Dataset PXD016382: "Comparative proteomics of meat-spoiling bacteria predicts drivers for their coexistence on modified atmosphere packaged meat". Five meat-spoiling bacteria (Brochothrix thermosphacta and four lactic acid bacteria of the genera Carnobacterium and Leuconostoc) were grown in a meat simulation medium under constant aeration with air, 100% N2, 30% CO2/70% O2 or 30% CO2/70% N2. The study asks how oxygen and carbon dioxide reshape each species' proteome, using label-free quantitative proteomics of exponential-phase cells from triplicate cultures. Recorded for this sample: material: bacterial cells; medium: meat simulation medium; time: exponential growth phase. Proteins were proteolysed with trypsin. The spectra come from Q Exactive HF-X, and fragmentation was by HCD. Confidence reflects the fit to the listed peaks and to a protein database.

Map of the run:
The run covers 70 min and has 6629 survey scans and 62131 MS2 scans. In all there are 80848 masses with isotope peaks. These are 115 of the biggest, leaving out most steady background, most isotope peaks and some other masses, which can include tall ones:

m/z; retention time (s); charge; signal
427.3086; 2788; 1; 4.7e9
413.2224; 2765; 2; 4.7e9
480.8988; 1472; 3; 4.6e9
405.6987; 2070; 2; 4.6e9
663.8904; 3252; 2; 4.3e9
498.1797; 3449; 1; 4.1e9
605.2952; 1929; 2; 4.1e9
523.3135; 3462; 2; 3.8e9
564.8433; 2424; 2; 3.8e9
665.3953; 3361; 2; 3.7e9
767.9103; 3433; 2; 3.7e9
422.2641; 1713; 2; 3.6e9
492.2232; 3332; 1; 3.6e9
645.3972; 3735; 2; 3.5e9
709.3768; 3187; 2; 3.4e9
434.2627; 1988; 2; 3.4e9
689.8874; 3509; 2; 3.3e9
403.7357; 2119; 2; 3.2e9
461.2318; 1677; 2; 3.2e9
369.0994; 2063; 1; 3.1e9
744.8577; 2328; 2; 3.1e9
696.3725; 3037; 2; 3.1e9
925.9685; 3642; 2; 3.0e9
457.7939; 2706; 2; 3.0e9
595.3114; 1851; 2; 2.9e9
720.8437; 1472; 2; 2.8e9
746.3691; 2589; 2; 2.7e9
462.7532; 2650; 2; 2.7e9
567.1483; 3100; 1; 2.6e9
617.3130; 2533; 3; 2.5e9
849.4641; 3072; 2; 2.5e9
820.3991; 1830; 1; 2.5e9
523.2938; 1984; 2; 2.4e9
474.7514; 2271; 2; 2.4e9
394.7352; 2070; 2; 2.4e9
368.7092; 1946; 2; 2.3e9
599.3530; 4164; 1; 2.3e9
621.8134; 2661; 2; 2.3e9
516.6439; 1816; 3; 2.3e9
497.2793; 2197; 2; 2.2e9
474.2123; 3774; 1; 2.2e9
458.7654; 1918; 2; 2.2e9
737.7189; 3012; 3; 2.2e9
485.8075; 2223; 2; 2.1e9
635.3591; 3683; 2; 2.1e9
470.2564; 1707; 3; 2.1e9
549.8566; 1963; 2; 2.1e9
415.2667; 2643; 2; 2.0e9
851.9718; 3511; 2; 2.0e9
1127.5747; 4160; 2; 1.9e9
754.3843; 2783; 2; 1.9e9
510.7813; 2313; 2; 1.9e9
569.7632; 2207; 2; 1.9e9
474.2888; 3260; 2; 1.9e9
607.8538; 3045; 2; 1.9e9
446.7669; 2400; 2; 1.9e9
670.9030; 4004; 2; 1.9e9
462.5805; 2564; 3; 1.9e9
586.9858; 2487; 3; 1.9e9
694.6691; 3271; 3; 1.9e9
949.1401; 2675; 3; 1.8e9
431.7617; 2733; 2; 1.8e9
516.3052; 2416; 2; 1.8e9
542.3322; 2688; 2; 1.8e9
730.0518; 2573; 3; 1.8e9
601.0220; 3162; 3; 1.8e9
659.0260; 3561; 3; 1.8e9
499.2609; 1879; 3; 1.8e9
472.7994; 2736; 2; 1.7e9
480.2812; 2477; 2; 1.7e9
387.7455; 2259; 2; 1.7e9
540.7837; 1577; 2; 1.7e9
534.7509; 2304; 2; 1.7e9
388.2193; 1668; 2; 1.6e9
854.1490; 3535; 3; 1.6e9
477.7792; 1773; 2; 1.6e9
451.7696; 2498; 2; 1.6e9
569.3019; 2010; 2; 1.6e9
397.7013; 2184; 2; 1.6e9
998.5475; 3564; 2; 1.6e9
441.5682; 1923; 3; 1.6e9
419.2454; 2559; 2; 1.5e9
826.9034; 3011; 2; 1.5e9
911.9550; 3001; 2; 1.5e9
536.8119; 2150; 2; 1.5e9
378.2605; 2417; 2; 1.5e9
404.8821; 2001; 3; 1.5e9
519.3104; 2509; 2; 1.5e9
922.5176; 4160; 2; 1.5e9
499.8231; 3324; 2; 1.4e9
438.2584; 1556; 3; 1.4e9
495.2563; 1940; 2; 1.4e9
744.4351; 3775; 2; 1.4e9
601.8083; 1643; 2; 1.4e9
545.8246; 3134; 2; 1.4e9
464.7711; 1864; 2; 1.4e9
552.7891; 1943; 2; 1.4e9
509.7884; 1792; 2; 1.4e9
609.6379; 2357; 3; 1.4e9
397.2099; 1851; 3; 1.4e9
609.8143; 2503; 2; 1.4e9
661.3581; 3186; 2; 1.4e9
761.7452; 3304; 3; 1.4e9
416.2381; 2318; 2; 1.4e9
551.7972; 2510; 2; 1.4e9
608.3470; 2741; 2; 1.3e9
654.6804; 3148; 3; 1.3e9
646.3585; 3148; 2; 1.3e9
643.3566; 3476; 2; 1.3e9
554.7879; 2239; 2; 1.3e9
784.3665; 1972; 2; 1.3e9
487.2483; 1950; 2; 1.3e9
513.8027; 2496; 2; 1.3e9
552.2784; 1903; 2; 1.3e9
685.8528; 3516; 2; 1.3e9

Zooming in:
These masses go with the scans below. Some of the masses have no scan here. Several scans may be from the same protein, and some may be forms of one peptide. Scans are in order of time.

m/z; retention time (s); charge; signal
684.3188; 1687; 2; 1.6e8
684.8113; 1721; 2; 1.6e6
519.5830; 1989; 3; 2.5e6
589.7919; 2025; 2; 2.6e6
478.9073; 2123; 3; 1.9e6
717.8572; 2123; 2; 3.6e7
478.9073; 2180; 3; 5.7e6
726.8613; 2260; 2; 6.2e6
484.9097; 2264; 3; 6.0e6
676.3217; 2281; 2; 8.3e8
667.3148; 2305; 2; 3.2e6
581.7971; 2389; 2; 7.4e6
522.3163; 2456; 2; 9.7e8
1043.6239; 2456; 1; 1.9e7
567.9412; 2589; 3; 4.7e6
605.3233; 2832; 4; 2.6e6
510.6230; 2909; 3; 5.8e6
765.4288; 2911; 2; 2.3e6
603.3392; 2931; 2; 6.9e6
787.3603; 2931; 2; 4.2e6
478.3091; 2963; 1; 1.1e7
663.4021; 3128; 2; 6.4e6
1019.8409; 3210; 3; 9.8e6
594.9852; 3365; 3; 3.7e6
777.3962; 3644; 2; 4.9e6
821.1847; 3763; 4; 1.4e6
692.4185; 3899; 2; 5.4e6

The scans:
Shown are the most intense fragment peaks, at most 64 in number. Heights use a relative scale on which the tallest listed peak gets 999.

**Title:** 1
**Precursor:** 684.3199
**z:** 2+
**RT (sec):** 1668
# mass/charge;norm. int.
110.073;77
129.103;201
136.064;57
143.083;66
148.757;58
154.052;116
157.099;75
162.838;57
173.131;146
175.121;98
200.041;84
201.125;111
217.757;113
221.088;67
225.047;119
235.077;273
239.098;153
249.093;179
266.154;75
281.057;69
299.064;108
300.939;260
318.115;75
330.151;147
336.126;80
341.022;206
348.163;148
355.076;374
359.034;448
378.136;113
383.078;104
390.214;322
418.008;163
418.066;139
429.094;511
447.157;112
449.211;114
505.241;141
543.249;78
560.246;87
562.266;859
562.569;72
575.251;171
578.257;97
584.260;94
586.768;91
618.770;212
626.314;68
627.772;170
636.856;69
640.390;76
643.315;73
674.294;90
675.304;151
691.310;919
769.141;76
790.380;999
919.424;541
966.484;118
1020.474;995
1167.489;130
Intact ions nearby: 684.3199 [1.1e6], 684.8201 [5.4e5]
First choice: ISM(+15.99)TEVEGDNTR
Confidence: secure, 99%
Fragment ions:
mz,ion
173.131,a2
175.121,y1
201.125,b2
235.077,int(SM(+15.99))
249.093,int(M(+15.99)T)
318.115,int(SM(+15.99)T-H2O)
330.151,b3-H2O
336.126,int(SM(+15.99)T)
348.163,b3
378.136,int(M(+15.99)TE)
390.214,y3
449.211,b4
505.241,y4
560.246,b5-H2O
562.266,y5
575.251,y10-H2O++
578.257,b5
584.260,y10++
618.770,y11-H2O++
627.772,y11++
691.310,y6
790.380,y7
919.424,y8
1020.474,y9

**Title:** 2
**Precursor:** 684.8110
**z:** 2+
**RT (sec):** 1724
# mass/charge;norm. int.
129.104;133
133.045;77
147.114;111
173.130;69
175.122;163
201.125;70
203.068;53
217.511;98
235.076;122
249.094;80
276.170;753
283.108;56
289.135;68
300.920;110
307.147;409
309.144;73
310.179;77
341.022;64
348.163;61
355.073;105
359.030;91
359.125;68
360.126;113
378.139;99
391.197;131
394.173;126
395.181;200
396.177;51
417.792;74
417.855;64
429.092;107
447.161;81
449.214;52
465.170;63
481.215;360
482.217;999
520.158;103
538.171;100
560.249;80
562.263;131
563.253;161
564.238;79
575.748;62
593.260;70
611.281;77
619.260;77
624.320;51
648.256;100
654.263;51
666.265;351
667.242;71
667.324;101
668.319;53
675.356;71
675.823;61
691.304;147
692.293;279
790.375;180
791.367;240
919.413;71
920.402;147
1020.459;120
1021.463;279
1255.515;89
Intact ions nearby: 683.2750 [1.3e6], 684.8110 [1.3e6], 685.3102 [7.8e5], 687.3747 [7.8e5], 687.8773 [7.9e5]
Against scan 1, this peptide measures about 0.98 Da heavier. Shared peaks include scan 1's b2, b3, b4 and y1. Shifted by that mass: that scan's y3 to 391.197, y5 to 563.253, y6 to 692.293, y7 to 791.367, y8 to 920.402.
First choice: ISM(+15.99)TEVEGDN(+0.98)TR
Confidence: secure, 99%
Fragment ions:
mz,ion
173.130,a2
175.122,y1
201.125,b2
276.170,y2
348.163,b3
360.126,int(M(+15.99)TE-H2O)
378.139,int(M(+15.99)TE)
391.197,y3
396.177,y7++
449.214,b4
465.170,int(SM(+15.99)TE)
560.249,b5-H2O
563.253,y5
575.748,y10-H2O++
619.260,y11-H2O++
692.293,y6
791.367,y7
920.402,y8
1021.463,y9
1255.515,y11

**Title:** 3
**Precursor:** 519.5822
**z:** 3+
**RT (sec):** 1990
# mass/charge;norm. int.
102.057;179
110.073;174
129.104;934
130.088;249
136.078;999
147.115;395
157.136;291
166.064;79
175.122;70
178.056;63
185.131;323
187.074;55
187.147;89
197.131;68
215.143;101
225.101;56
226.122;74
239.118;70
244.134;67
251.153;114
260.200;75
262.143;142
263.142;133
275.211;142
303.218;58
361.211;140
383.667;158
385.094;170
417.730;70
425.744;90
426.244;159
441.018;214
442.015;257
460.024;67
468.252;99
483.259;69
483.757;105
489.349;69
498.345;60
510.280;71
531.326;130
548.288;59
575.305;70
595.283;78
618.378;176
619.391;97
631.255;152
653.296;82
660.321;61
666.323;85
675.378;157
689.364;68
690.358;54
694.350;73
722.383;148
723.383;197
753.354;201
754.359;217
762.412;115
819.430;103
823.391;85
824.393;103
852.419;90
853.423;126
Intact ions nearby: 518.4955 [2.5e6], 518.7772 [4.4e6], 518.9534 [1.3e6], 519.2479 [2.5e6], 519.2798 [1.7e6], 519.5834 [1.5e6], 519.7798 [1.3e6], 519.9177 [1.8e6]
First choice: YDSHGAYSGSGLVDK with an M+1 precursor
Confidence: probable, 90%
Fragment ions:
mz,ion
110.073,immonium H
129.104,y1-H2O
130.088,y1-NH3
136.078,immonium Y
147.115,y1
244.134,y2-H2O
262.143,y2
361.211,y3
531.326,y5
631.255,b6
675.378,y7
762.412,y8

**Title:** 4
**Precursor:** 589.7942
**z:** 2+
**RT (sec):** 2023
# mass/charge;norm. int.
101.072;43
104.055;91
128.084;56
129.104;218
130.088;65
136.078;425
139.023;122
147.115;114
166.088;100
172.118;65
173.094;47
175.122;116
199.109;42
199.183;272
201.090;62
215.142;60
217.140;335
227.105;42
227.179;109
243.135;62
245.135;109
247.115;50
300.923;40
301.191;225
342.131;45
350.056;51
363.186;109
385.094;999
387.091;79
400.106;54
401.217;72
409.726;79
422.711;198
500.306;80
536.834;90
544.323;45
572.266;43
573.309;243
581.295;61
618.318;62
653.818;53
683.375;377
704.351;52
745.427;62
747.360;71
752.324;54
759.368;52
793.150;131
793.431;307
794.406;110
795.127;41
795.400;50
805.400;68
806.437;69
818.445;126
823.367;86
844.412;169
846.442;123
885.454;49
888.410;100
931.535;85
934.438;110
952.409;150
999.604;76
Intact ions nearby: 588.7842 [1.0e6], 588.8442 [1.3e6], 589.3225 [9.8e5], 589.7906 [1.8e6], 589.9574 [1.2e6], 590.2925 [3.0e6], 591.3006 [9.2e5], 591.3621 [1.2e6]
First choice: LIEAGM(+15.99)NVC(+57.02)R
Confidence: favoured, 80%
Not ruled out: LIESGMNVC(+57.02)R (outside chance, 10%)
Fragment ions (best match):
mz,ion
104.055,immonium M
175.122,y1
199.183,a2
227.179,b2
752.324,y6
759.368,y7-CH4SO
823.367,y7
888.410,y8-CH4SO
952.409,y8

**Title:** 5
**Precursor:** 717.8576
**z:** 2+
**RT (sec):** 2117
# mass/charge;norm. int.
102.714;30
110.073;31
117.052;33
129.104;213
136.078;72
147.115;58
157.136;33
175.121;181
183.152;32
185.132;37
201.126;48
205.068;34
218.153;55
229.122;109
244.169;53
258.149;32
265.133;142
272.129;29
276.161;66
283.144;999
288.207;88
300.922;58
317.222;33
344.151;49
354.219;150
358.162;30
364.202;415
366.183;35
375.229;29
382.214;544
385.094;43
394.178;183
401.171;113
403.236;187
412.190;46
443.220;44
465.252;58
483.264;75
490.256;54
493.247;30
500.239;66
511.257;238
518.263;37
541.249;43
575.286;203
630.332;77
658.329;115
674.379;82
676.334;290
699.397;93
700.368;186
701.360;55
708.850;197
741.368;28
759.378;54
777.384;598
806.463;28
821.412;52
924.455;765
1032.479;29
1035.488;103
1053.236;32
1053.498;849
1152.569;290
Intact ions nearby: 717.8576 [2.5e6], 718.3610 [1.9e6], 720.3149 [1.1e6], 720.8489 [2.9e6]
First choice: D(-18.01)GKVEFTTGDVER
Confidence: probable, 85%
Not ruled out: none of these (outside chance, 15%)
Fragment ions:
mz,ion
175.121,y1
201.126,int(VE-CO)
229.122,int(VE)
265.133,b3-H2O
272.129,int(GDV)
283.144,b3
344.151,int(DVE)
354.219,a4
364.202,b4-H2O
382.214,b4
401.171,int(GDVE)
403.236,y3
483.264,a5
493.247,b5-H2O
511.257,b5
518.263,y4
575.286,y5
630.332,a6
658.329,b6
676.334,y6
708.850,prec-H2O++
741.368,b7-H2O
759.378,b7
777.384,y7
924.455,y8
1032.479,b10
1035.488,y9-H2O
1053.498,y9
1152.569,y10

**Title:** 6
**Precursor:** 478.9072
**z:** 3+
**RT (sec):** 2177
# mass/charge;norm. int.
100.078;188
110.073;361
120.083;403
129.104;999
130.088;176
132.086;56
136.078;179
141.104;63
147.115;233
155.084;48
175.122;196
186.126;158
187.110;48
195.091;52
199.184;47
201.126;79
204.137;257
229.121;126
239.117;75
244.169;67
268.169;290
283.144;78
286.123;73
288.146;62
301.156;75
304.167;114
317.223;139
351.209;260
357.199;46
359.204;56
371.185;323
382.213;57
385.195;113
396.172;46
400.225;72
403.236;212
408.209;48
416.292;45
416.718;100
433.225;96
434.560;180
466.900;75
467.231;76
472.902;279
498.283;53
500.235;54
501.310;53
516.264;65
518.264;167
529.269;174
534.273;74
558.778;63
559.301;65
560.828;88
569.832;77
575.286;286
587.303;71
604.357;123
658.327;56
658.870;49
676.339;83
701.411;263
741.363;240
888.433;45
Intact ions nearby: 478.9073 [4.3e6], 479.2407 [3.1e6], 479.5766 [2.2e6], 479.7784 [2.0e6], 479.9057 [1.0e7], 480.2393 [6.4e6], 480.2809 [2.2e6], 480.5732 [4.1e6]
Same neutral mass as scan 5, at another charge. A modification may sit on another residue here, which would move the fragments between the two sites. Recurring here: scan 5's y1, y3, y4 and y5.
First choice: DGKVEFTT(-18.01)GDVER
Confidence: favoured, 70%
Not ruled out: DGKVEFT(-18.01)TGDVER (outside chance, 15%); none of these (outside chance, 15%)
Fragment ions (best match):
mz,ion
120.083,immonium F
175.122,y1
283.144,b3-H2O
288.146,y5++
301.156,b3
304.167,y2
371.185,y7-H2O++
382.213,b4-H2O
400.225,b4
403.236,y3
472.902,prec-H2O+++
518.264,y4
529.269,b5
558.778,y10-H2O++
575.286,y5
658.327,y6
676.339,b6
741.363,y7-H2O
888.433,y8-H2O

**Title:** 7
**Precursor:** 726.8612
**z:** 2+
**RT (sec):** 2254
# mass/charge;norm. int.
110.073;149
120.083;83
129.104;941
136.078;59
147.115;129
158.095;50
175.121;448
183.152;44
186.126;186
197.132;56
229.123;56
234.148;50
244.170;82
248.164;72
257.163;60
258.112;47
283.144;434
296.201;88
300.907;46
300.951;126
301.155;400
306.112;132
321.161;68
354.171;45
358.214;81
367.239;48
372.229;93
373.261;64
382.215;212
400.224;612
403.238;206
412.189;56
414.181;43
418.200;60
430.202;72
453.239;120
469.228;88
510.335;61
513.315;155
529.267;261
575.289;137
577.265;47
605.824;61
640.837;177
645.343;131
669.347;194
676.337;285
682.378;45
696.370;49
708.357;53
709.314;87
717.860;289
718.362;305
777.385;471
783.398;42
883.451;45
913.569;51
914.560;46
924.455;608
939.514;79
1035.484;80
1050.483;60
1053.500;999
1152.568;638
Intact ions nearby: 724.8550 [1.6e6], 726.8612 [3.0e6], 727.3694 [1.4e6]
Against scan 5, this peptide measures about 18.01 Da heavier. Shared peaks include that scan's y1, y3, y5, y8, y9 and y10. Moved by the same mass: that scan's b3 to 301.155, b4 to 400.224, b5 to 529.267, b6 to 676.337, b7 to 777.385.
First choice: DGKVEFTTGDVER
Confidence: secure, 99%
Fragment ions:
mz,ion
120.083,immonium F
158.095,y1-NH3
175.121,y1
186.126,int(GK)
229.123,int(VE)
283.144,b3-H2O
301.155,b3
372.229,a4
382.215,b4-H2O
400.224,b4
403.238,y3
529.267,b5
575.289,y5
640.837,y11++
669.347,y12++
676.337,b6
717.860,prec-H2O++
718.362,prec-H2O++ isotope
777.385,b7
924.455,y8
1035.484,y9-H2O
1050.483,b10
1053.500,y9
1152.568,y10

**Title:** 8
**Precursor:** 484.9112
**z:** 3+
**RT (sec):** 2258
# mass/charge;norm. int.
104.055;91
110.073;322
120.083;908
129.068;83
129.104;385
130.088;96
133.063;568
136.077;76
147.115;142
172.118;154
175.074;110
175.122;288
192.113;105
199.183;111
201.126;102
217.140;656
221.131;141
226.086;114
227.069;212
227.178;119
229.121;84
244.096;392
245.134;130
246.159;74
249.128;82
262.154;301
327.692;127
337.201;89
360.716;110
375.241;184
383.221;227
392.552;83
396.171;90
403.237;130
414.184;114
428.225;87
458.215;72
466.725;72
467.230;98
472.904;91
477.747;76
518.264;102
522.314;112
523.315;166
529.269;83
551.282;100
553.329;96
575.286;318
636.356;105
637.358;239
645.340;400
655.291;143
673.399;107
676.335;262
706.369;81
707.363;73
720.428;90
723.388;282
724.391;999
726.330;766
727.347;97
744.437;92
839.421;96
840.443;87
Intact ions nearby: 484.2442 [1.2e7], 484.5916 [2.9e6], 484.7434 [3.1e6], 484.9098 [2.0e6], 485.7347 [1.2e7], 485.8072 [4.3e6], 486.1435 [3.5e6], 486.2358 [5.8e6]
The same neutral mass as scan 7, at another charge and at about the same time. The peaks in common include that scan's b5, b6, y1, y3 and y5.
First choice: DGKVEFTTGDVER
Confidence: secure, 99%
Fragment ions:
mz,ion
120.083,immonium F
175.122,y1
403.237,y3
518.264,y4
529.269,b5
575.286,y5
676.335,b6
Probable second peptide in the scan: DQSNFLSR (2+), giving b2 244.096, y2 262.154, y3 375.241, y4 522.314, y5 636.356, y6 723.388

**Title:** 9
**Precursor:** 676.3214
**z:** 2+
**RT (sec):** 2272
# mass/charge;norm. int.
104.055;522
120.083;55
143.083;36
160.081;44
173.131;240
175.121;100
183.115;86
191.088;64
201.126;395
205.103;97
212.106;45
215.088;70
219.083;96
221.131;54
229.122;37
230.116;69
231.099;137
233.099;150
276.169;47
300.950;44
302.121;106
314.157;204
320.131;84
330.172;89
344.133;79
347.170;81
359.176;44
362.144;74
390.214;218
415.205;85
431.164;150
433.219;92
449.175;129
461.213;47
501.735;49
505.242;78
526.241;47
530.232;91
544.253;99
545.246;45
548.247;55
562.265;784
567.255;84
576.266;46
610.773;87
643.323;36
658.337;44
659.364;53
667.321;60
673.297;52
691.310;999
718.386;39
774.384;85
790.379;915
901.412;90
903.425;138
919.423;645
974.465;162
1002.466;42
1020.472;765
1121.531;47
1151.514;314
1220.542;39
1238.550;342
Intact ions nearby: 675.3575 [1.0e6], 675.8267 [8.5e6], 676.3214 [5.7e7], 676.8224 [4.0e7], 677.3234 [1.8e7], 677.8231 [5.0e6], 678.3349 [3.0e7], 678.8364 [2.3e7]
Against scan 1, this peptide measures about 16.00 Da lighter. Shared peaks include scan 1's b2, y1, y3, y4, y6, y8 and y9. Shifted by that mass, divided by the ion's charge: scan 1's b4 to 433.219, b5 to 562.265, y10++ to 576.266.
First choice: ISMTEVEGDNTR
Confidence: secure, 99%
Fragment ions:
mz,ion
104.055,immonium M
173.131,a2
175.121,y1
183.115,b2-H2O
191.088,int(SM-CO)
201.126,b2
205.103,int(MT-CO)
215.088,int(MT-H2O)
219.083,int(SM)
229.122,int(EV)
231.099,int(TE)
233.099,int(MT)
276.169,y2
302.121,int(SMT-H2O)
314.157,b3-H2O
320.131,int(SMT)
330.172,int(TEV)
344.133,int(MTE-H2O)
362.144,int(MTE)
390.214,y3
415.205,b4-H2O
433.219,b4
449.175,int(SMTE)
461.213,int(MTEV)
501.735,y9-H2O++
505.242,y4
544.253,b5-H2O
562.265,b5
567.255,y10-H2O++
576.266,y10++
610.773,y11-H2O++
643.323,b6-H2O
667.321,prec-H2O++
673.297,y6-H2O
691.310,y6
790.379,b7
901.412,y8-H2O
919.423,y8
1002.466,y9-H2O
1020.472,y9
1151.514,y10
1220.542,y11-H2O
1238.550,y11
Probable second peptide in the scan: GATFAEDQAIGDR (2+), giving b3 230.116, y3 347.170, y7 774.384, y8 903.425, y9 974.465, y10 1121.531

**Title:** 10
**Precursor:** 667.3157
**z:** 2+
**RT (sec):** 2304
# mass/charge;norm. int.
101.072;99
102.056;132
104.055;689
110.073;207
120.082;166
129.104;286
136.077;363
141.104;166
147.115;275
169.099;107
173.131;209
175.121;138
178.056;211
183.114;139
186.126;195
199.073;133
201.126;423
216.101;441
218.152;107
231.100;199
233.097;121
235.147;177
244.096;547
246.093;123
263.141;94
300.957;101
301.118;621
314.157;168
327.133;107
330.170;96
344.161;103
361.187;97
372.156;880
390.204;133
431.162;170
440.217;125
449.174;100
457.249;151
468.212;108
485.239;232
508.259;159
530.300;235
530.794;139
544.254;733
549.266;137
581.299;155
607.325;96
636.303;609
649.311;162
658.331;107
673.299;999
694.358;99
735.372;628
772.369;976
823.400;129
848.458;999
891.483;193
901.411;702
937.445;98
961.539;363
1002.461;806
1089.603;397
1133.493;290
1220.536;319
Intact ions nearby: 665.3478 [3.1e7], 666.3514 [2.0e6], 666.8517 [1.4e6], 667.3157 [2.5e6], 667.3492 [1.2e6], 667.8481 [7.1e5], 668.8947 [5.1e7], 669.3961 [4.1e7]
First choice: ISMTEVEGD(-18.01)NTR
Confidence: uncertain, 50%
Not ruled out: ISMTEVEGDNT(-18.01)R (uncertain, 40%)
Fragment ions (best match):
mz,ion
102.056,immonium E
104.055,immonium M
173.131,a2
175.121,y1
183.114,b2-H2O
201.126,b2
314.157,b3-H2O
330.170,int(TEV)
449.174,int(SMTE)
544.254,y5
673.299,y6
772.369,y7
901.411,y8
1002.461,y9
1133.493,y10
1220.536,y11

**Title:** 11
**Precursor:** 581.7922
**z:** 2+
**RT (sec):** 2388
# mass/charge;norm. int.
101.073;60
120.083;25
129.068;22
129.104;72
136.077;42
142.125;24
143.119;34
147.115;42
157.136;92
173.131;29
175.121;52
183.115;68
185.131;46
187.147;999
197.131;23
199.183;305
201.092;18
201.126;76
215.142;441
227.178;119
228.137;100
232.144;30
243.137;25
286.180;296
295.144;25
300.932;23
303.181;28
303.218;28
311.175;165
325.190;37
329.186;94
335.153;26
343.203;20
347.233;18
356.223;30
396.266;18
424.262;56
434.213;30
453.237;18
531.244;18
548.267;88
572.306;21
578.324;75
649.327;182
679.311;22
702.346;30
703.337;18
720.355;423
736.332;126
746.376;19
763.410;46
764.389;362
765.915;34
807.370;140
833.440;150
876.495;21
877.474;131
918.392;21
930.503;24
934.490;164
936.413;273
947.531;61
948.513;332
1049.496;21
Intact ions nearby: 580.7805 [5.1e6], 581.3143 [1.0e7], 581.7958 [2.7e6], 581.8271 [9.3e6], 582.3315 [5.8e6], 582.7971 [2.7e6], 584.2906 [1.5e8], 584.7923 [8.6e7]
First choice: LIEAGMNVC(+57.02)R
Confidence: probable, 90%
Fragment ions:
mz,ion
175.121,y1
199.183,a2
227.178,b2
335.153,y2
356.223,b3
531.244,y4-NH3
548.267,y4
679.311,y5
736.332,y6
807.370,y7
936.413,y8
1049.496,y9
Probable second peptide in the scan: GAVTIATNMAGR (2+), giving b2 129.068, b3 228.137, y2 232.144, y3 303.181, b4 329.186, y7 720.355, y8 833.440, y9 934.490

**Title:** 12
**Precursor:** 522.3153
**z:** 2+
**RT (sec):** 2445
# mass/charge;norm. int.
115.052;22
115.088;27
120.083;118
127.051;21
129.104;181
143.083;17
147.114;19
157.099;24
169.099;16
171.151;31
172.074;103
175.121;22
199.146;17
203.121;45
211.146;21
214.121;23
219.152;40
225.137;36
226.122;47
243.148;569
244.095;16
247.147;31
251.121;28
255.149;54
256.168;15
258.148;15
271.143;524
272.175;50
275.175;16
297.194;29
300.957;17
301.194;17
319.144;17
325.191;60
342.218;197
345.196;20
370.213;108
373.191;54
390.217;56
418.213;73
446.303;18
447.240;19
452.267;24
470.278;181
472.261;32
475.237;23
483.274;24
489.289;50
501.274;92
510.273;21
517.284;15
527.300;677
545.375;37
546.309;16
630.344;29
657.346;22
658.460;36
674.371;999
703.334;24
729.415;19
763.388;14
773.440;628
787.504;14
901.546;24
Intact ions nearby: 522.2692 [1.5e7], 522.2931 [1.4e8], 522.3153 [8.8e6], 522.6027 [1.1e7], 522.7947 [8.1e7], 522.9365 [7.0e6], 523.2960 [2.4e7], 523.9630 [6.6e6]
First choice: AANEIVTVVK
Confidence: probable, 90%
Fragment ions:
mz,ion
115.088,a2
129.104,y1-H2O
143.083,b2
147.114,y1
446.303,y4
545.375,y5
658.460,y6
787.504,y7
901.546,y8
Probable second peptide in the scan: GGGVVFGPTPR (2+), giving b2 115.052, b3 172.074, y1 175.121, b4 271.143, y2 272.175, b5 370.213, y4 470.278, b6 517.284, y5 527.300, y6 674.371, y7 773.440

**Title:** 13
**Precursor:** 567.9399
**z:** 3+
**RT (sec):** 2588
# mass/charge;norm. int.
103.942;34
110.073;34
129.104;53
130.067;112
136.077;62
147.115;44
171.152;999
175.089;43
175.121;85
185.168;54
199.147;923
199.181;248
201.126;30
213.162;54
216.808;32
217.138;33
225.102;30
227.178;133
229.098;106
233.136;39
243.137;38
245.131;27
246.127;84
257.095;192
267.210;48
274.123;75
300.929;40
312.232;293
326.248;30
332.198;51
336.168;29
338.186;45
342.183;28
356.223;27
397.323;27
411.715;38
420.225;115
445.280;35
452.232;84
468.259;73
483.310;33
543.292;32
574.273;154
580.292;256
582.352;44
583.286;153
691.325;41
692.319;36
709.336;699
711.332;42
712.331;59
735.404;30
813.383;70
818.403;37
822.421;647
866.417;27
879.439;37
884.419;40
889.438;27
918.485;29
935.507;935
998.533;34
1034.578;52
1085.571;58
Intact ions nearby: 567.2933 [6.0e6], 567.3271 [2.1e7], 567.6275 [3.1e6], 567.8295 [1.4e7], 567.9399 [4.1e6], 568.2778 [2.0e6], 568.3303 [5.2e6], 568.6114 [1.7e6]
First choice: KDC(+57.02)GIPFATEYGTSR
Confidence: probable, 90%
Fragment ions:
mz,ion
136.077,immonium Y
175.121,y1
245.131,y2-NH3
336.168,b6++
420.225,y4
574.273,b5
583.286,y5
712.331,y6
813.383,y7
818.403,b7
866.417,y8-H2O
884.419,y8
889.438,b8
Probable second peptide in the scan: VVLLEQNYR (2+), giving b2 199.147, b3 312.232, y2 338.186, y3 452.232, y4 580.292, y5 709.336, y6 822.421, y7 935.507, y8 1034.578

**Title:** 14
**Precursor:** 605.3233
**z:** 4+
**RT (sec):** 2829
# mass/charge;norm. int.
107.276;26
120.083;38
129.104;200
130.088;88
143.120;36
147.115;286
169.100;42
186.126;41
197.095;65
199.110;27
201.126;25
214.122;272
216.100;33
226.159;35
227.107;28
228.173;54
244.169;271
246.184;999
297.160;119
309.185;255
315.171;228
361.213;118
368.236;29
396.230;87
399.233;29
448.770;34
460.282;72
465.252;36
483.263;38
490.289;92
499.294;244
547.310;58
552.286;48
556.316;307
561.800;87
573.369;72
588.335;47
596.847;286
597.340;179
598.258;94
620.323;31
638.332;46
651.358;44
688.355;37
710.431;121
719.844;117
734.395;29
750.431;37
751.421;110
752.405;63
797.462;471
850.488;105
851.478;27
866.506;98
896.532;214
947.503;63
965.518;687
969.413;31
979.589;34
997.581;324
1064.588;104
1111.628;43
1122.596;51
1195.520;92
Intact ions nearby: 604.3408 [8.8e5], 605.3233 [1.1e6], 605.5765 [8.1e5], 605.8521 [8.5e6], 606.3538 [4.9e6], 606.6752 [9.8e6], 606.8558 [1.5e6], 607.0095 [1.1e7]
First choice: IKEPVIEGIPEGYTDNFRDPK with an M+1 precursor
Confidence: uncertain, 60%
Not ruled out: none of these (uncertain, 40%)
Fragment ions:
mz,ion
120.083,immonium F
129.104,y1-H2O
130.088,y1-NH3
147.115,y1
226.159,y2-H2O
244.169,y2
719.844,y12++
866.506,b8
979.589,b9

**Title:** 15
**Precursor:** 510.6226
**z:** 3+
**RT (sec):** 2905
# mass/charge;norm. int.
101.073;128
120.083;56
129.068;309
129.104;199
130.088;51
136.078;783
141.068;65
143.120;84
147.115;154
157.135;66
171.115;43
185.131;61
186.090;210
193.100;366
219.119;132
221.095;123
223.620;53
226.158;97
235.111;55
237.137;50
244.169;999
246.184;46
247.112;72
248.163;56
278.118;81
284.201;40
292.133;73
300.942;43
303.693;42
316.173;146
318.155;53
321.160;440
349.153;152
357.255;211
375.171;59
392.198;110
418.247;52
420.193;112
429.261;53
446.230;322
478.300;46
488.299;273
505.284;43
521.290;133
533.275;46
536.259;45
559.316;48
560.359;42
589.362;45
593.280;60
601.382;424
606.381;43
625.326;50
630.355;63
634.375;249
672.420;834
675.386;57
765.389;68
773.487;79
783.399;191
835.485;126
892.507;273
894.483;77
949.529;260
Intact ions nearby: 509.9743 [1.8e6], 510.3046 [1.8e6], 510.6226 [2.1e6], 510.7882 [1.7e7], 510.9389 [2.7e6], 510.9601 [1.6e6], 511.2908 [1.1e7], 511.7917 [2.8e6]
First choice: VHLGNLLGTSYEVK
Confidence: secure, 99%
Fragment ions:
mz,ion
129.104,y1-H2O
130.088,y1-NH3
136.078,immonium Y
147.115,y1
237.137,b2
246.184,y2
505.284,y9++
521.290,b5
606.381,a6
625.326,y5
634.375,b6
765.389,y7-H2O
783.399,y7
Probable second peptide in the scan: AGGYAIMLPK (2+), giving b2 129.068, b3 186.090, y2 244.169, b4 349.153, y3 357.255, b5 420.193, y4 488.299, b6 533.275, y5 601.382, y6 672.420, y7 835.485, y8 892.507, y9 949.529

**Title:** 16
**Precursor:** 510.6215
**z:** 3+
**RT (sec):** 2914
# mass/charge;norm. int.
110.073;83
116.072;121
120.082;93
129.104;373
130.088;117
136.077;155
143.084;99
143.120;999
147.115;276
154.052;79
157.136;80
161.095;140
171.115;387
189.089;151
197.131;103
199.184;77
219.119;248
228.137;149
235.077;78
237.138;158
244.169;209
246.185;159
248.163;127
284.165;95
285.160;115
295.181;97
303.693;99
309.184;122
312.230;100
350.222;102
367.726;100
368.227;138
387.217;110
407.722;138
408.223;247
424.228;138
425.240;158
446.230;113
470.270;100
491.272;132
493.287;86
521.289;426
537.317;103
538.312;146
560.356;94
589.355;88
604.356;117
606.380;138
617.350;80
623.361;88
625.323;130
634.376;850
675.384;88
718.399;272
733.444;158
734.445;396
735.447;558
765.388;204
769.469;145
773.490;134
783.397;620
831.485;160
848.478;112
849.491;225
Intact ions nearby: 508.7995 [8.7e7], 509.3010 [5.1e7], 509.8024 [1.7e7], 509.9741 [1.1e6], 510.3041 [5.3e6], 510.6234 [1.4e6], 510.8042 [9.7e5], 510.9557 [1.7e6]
Same precursor as scan 15 and at about the same time. The peaks in common include scan 15's b2, b5, b6, y1, y2, y5 and y7.
First choice: VHLGNLLGTSYEVK
Confidence: secure, 99%
Fragment ions:
mz,ion
110.073,immonium H
129.104,y1-H2O
130.088,y1-NH3
136.077,immonium Y
147.115,y1
237.138,b2
246.185,y2
285.160,int(LGN)
350.222,b3
521.289,b5
606.380,a6
617.350,b6-NH3
625.323,y5
634.376,b6
765.388,y7-H2O
783.397,y7

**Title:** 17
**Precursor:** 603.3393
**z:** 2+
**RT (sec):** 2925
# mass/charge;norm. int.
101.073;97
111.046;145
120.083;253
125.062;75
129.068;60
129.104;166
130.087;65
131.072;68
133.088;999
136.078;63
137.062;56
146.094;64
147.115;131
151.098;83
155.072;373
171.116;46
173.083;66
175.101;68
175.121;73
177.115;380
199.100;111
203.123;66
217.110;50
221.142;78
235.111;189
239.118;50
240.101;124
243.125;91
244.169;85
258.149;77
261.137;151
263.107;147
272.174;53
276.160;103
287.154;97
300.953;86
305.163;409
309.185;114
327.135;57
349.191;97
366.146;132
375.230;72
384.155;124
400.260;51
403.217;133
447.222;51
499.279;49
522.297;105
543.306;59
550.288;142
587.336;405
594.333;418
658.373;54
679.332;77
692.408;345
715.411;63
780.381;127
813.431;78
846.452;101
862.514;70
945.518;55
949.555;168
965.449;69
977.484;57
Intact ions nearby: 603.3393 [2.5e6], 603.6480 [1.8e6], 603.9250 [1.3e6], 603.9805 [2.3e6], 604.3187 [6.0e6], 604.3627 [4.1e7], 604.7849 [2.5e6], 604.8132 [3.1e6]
First choice: QQSGIGLFVEK
Confidence: secure, 99%
Fragment ions:
mz,ion
101.073,a1
120.083,immonium F
129.104,y1-H2O
130.087,y1-NH3
147.115,y1
239.118,b2-H2O
240.101,b2-NH3
258.149,y2-H2O
276.160,y2
327.135,b3-NH3
375.230,y3
384.155,b4-NH3
522.297,y4
594.333,prec-H2O++
692.408,y6
813.431,b8-H2O
862.514,y8
949.555,y9

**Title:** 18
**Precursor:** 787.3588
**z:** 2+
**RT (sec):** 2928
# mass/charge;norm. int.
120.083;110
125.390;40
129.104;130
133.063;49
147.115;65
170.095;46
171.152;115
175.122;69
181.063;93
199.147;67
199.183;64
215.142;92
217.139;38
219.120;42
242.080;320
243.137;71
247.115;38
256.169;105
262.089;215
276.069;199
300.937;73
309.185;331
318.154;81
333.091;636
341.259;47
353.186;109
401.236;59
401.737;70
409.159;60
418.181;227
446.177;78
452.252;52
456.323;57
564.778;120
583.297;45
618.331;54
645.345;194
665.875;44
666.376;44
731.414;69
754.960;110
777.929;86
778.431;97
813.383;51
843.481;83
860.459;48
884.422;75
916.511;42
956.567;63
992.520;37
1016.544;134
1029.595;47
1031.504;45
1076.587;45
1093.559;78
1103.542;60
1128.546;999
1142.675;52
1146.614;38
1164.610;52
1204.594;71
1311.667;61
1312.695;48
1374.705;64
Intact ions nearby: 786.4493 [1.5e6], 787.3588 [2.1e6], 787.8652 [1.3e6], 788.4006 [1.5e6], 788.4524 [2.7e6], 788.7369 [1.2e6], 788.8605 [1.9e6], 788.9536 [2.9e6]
Compared with scan 13, the neutral mass is about 128.09 Da lighter. The peaks in common include scan 13's y1, y5, y7 and y8. Shifted by that mass: scan 13's b5 to 446.177 (b4 here).
First choice: DC(+57.02)GIPFATEYGTSR
Confidence: probable, 90%
Fragment ions:
mz,ion
120.083,immonium F
175.122,y1
276.069,b2
333.091,b3
418.181,a4
446.177,b4
564.778,y10++
583.297,y5
813.383,y7
884.422,y8
1128.546,y10
Probable second peptide in the scan: VVGLTNEELSDLQR (2+), giving b2 199.147, b3 256.169, y5 618.331, y6 731.414, y7 860.459, y9 1103.542, y10 1204.594, y12 1374.705

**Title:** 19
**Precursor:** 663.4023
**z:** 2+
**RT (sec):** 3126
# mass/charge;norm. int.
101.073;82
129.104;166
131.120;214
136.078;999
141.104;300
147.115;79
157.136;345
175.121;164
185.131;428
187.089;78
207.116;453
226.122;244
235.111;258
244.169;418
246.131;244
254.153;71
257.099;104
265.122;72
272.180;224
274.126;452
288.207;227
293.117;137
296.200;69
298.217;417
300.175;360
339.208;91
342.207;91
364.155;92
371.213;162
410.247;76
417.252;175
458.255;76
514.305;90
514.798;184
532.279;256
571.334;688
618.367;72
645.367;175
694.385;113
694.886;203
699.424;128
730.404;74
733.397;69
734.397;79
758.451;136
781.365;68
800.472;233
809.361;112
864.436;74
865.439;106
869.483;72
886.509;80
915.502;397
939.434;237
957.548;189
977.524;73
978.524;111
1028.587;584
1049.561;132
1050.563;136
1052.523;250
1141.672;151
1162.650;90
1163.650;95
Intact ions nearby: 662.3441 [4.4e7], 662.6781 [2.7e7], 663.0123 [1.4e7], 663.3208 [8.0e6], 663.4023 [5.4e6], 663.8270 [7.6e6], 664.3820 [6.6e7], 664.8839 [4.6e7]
First choice: AILLDTKGPEIR
Confidence: secure, 99%
Fragment ions:
mz,ion
157.136,a2
175.121,y1
185.131,b2
288.207,y2
298.217,b3
342.207,int(LLD)
417.252,y3
458.255,y8++
514.305,y4
514.798,y9++
699.424,y6
800.472,y7
915.502,y8
1028.587,y9
1141.672,y10

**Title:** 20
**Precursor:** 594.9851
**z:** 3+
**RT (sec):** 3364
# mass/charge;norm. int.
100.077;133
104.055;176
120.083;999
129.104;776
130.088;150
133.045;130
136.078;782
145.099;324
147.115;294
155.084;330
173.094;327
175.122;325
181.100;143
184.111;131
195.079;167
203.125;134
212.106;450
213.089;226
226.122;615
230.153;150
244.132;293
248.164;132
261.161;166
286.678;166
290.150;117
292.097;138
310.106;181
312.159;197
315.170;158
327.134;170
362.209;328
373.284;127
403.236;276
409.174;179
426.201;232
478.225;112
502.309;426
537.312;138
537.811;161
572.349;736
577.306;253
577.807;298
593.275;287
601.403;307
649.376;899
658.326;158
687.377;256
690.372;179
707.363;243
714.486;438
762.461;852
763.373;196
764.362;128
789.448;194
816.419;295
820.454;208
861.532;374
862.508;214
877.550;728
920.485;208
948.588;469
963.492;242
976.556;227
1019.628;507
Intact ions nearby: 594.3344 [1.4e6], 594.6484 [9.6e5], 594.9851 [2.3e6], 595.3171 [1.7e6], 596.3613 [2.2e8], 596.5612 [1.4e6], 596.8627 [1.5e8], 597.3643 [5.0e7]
First choice: TKFGLC(+57.02)LFEDPITNK
Confidence: secure, 99%
Fragment ions:
mz,ion
120.083,immonium F
129.104,y1-H2O
130.088,y1-NH3
133.045,immonium C(cam)
147.115,y1
173.094,y3-NH3++
230.153,b2
244.132,y2-NH3
261.161,y2
286.678,y5++
362.209,y3
572.349,y5
687.377,y6
707.363,b6
816.419,y7
820.454,b7
963.492,y8
Probable second peptide in the scan: NPDVLFVIDR (2+), giving y1 175.122, b2 212.106, y2 290.150, b3 327.134, y3 403.236, b4 426.201, y4 502.309, y5 649.376, y6 762.461, y7 861.532, y8 976.556

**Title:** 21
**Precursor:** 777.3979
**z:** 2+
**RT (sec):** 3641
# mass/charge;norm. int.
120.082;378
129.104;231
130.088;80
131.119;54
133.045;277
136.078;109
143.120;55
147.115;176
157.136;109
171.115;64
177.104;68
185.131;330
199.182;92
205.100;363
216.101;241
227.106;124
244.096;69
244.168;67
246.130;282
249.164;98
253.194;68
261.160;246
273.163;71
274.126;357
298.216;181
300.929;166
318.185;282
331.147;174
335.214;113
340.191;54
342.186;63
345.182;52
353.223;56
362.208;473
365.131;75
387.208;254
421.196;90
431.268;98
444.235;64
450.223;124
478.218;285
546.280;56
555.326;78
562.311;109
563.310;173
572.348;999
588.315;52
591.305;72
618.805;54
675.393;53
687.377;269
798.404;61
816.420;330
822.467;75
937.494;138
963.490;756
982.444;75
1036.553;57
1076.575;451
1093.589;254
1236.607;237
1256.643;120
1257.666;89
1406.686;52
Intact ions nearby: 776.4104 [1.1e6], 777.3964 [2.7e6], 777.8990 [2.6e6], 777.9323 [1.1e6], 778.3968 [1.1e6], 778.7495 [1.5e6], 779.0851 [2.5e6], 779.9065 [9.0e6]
Compared with scan 20, this peptide measures about 229.15 Da lighter. Recurring here: scan 20's y1, y2, y3, y5, y6, y7 and y8. Moved by the same mass: scan 20's b6 to 478.218 (b4 here), b7 to 591.305 (b5 here).
First choice: FGLC(+57.02)LFEDPITNK
Confidence: secure, 99%
Fragment ions:
mz,ion
120.082,immonium F
129.104,y1-H2O
130.088,y1-NH3
133.045,immonium C(cam)
143.120,int(GL-CO)
147.115,y1
171.115,int(GL)
177.104,a2
205.100,b2
216.101,int(TN)
246.130,int(LC(+57.02)-CO)
261.160,y2
274.126,int(LC(+57.02))
318.185,b3
331.147,int(GLC(+57.02))
345.182,y3-NH3
362.208,y3
421.196,int(C(+57.02)LF)
444.235,int(GLC(+57.02)L)
450.223,a4
478.218,b4
555.326,y5-NH3
563.310,a5
572.348,y5
591.305,b5
618.805,y10++
687.377,y6
798.404,y7-H2O
816.420,y7
963.490,y8
982.444,b8
1076.575,y9
1236.607,y10

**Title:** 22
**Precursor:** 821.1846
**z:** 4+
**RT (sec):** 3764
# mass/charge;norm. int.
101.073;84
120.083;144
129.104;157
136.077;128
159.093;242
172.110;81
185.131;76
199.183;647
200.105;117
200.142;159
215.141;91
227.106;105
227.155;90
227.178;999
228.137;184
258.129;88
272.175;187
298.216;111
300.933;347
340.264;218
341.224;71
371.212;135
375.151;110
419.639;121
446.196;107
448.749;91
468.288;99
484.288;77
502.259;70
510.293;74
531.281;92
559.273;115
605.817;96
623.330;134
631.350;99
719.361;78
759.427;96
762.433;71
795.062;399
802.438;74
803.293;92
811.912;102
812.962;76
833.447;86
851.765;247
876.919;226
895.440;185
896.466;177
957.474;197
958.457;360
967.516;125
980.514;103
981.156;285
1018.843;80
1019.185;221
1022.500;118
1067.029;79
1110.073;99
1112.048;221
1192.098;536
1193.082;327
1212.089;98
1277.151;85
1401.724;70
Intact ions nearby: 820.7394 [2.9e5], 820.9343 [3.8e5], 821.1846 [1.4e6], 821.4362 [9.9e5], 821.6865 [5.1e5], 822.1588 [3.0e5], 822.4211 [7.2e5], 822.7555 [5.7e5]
First choice: ILIAWMGLPEIKYPSDQDGWAHC(+57.02)LTIPR with an M+1 precursor
Confidence: secure, 99%
Fragment ions:
mz,ion
101.073,immonium Q
136.077,immonium Y
159.093,immonium W
185.131,int(IA)
199.183,a2
215.141,int(LT)
227.106,int(PE)
227.178,b2
272.175,y2
298.216,int(LIA)
340.264,b3
371.212,y6-H2O++
375.151,int(WMG)
448.749,y7++
468.288,int(PEIK)
605.817,y10++
631.350,int(PEIKY)
759.427,y6
795.062,y20+++
851.765,y22+++
876.919,y15++
895.440,y23+++
957.474,y24+++
958.457,y16++
967.516,y8
981.156,y25+++
1018.843,y26+++
1019.185,y26+++ isotope
1022.500,y17++
1192.098,y20++
1277.151,y22++

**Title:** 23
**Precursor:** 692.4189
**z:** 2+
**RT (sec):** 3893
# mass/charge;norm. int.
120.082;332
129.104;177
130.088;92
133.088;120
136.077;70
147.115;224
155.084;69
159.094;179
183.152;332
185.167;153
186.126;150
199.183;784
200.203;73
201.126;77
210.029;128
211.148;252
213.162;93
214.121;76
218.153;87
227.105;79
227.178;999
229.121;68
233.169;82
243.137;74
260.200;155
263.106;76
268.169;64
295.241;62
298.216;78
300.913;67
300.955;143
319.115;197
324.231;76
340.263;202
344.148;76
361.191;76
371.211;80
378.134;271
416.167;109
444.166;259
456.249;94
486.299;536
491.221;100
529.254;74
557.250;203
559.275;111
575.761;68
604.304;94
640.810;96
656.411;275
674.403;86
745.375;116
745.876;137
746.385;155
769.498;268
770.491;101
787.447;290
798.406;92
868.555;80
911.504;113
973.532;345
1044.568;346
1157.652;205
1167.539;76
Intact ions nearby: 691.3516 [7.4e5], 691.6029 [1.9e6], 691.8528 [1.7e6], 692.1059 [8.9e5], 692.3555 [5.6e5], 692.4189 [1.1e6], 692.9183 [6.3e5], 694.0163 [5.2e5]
First choice: ILIAWMGLPEIK
Confidence: secure, 99%
Fragment ions:
mz,ion
129.104,y1-H2O
130.088,y1-NH3
147.115,y1
159.094,immonium W
183.152,int(LP-CO)
199.183,a2
211.148,int(LP)
227.105,int(PE)
227.178,b2
243.137,int(EI)
260.200,y2
268.169,int(GLP)
298.216,int(LIA)
340.263,b3
371.211,int(IAW)
486.299,y4
656.411,y6
787.447,y7
973.532,y8
1044.568,y9
1157.652,y10

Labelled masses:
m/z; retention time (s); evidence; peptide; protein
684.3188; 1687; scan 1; ISM(+15.99)TEVEGDNTR; pyk
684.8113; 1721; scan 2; ISM(+15.99)TEVEGDN(+0.98)TR; pyk
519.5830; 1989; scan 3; YDSHGAYSGSGLVDK with an M+1 precursor; Sucrose-6-phosphate hydrolase (A0AAW9JPM2)
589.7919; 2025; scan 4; LIEAGM(+15.99)NVC(+57.02)R (uncertain); pyk, if the peptide is right
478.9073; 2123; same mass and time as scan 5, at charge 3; D(-18.01)GKVEFTTGDVER; pyk
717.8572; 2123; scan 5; D(-18.01)GKVEFTTGDVER; pyk
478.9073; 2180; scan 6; DGKVEFTT(-18.01)GDVER (site uncertain); pyk
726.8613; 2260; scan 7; DGKVEFTTGDVER; pyk
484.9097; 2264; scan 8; DGKVEFTTGDVER; pyk
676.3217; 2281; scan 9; ISMTEVEGDNTR; pyk
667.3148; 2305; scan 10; ISMTEVEGD(-18.01)NTR (site uncertain); pyk
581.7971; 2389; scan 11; LIEAGMNVC(+57.02)R; pyk
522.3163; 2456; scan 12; AANEIVTVVK; pyk
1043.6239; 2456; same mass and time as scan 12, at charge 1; AANEIVTVVK; pyk
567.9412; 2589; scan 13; KDC(+57.02)GIPFATEYGTSR; Sucrose-6-phosphate hydrolase (A0AAW9JPM2)
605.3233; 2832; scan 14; IKEPVIEGIPEGYTDNFRDPK with an M+1 precursor (uncertain); Sucrose-6-phosphate hydrolase (A0AAW9JPM2), if the peptide is right
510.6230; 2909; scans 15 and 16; VHLGNLLGTSYEVK; Sucrose-6-phosphate hydrolase (A0AAW9JPM2)
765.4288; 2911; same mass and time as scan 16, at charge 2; VHLGNLLGTSYEVK; Sucrose-6-phosphate hydrolase (A0AAW9JPM2)
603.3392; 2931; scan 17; QQSGIGLFVEK; Sucrose-6-phosphate hydrolase (A0AAW9JPM2)
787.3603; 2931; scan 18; DC(+57.02)GIPFATEYGTSR; Sucrose-6-phosphate hydrolase (A0AAW9JPM2)
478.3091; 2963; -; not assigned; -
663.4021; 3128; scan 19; AILLDTKGPEIR; pyk
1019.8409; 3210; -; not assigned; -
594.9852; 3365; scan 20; TKFGLC(+57.02)LFEDPITNK; Sucrose-6-phosphate hydrolase (A0AAW9JPM2)
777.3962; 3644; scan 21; FGLC(+57.02)LFEDPITNK; Sucrose-6-phosphate hydrolase (A0AAW9JPM2)
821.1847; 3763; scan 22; ILIAWMGLPEIKYPSDQDGWAHC(+57.02)LTIPR with an M+1 precursor; Sucrose-6-phosphate hydrolase (A0AAW9JPM2)
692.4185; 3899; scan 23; ILIAWMGLPEIK; Sucrose-6-phosphate hydrolase (A0AAW9JPM2)

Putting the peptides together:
- Scans 1, 2, 5, 6, 7, 8, 9, 10, 11, 12 and 19: 5 peptides of Pyruvate kinase (pyk, A0AAW9JYQ7). These scans cover residues 23-32, 62-73, 79-103 and 138-147 of its 585 residues. Scan 4 may belong here too.
- Scans 3, 13, 15, 16, 17, 18, 20, 21, 22 and 23: 9 peptides of Sucrose-6-phosphate hydrolase (RAK27_02520, A0AAW9JPM2). These scans cover residues 101-115, 299-326, 361-374, 383-397, 415-429 and 469-479 of its 501 residues. Scan 14 may belong here too.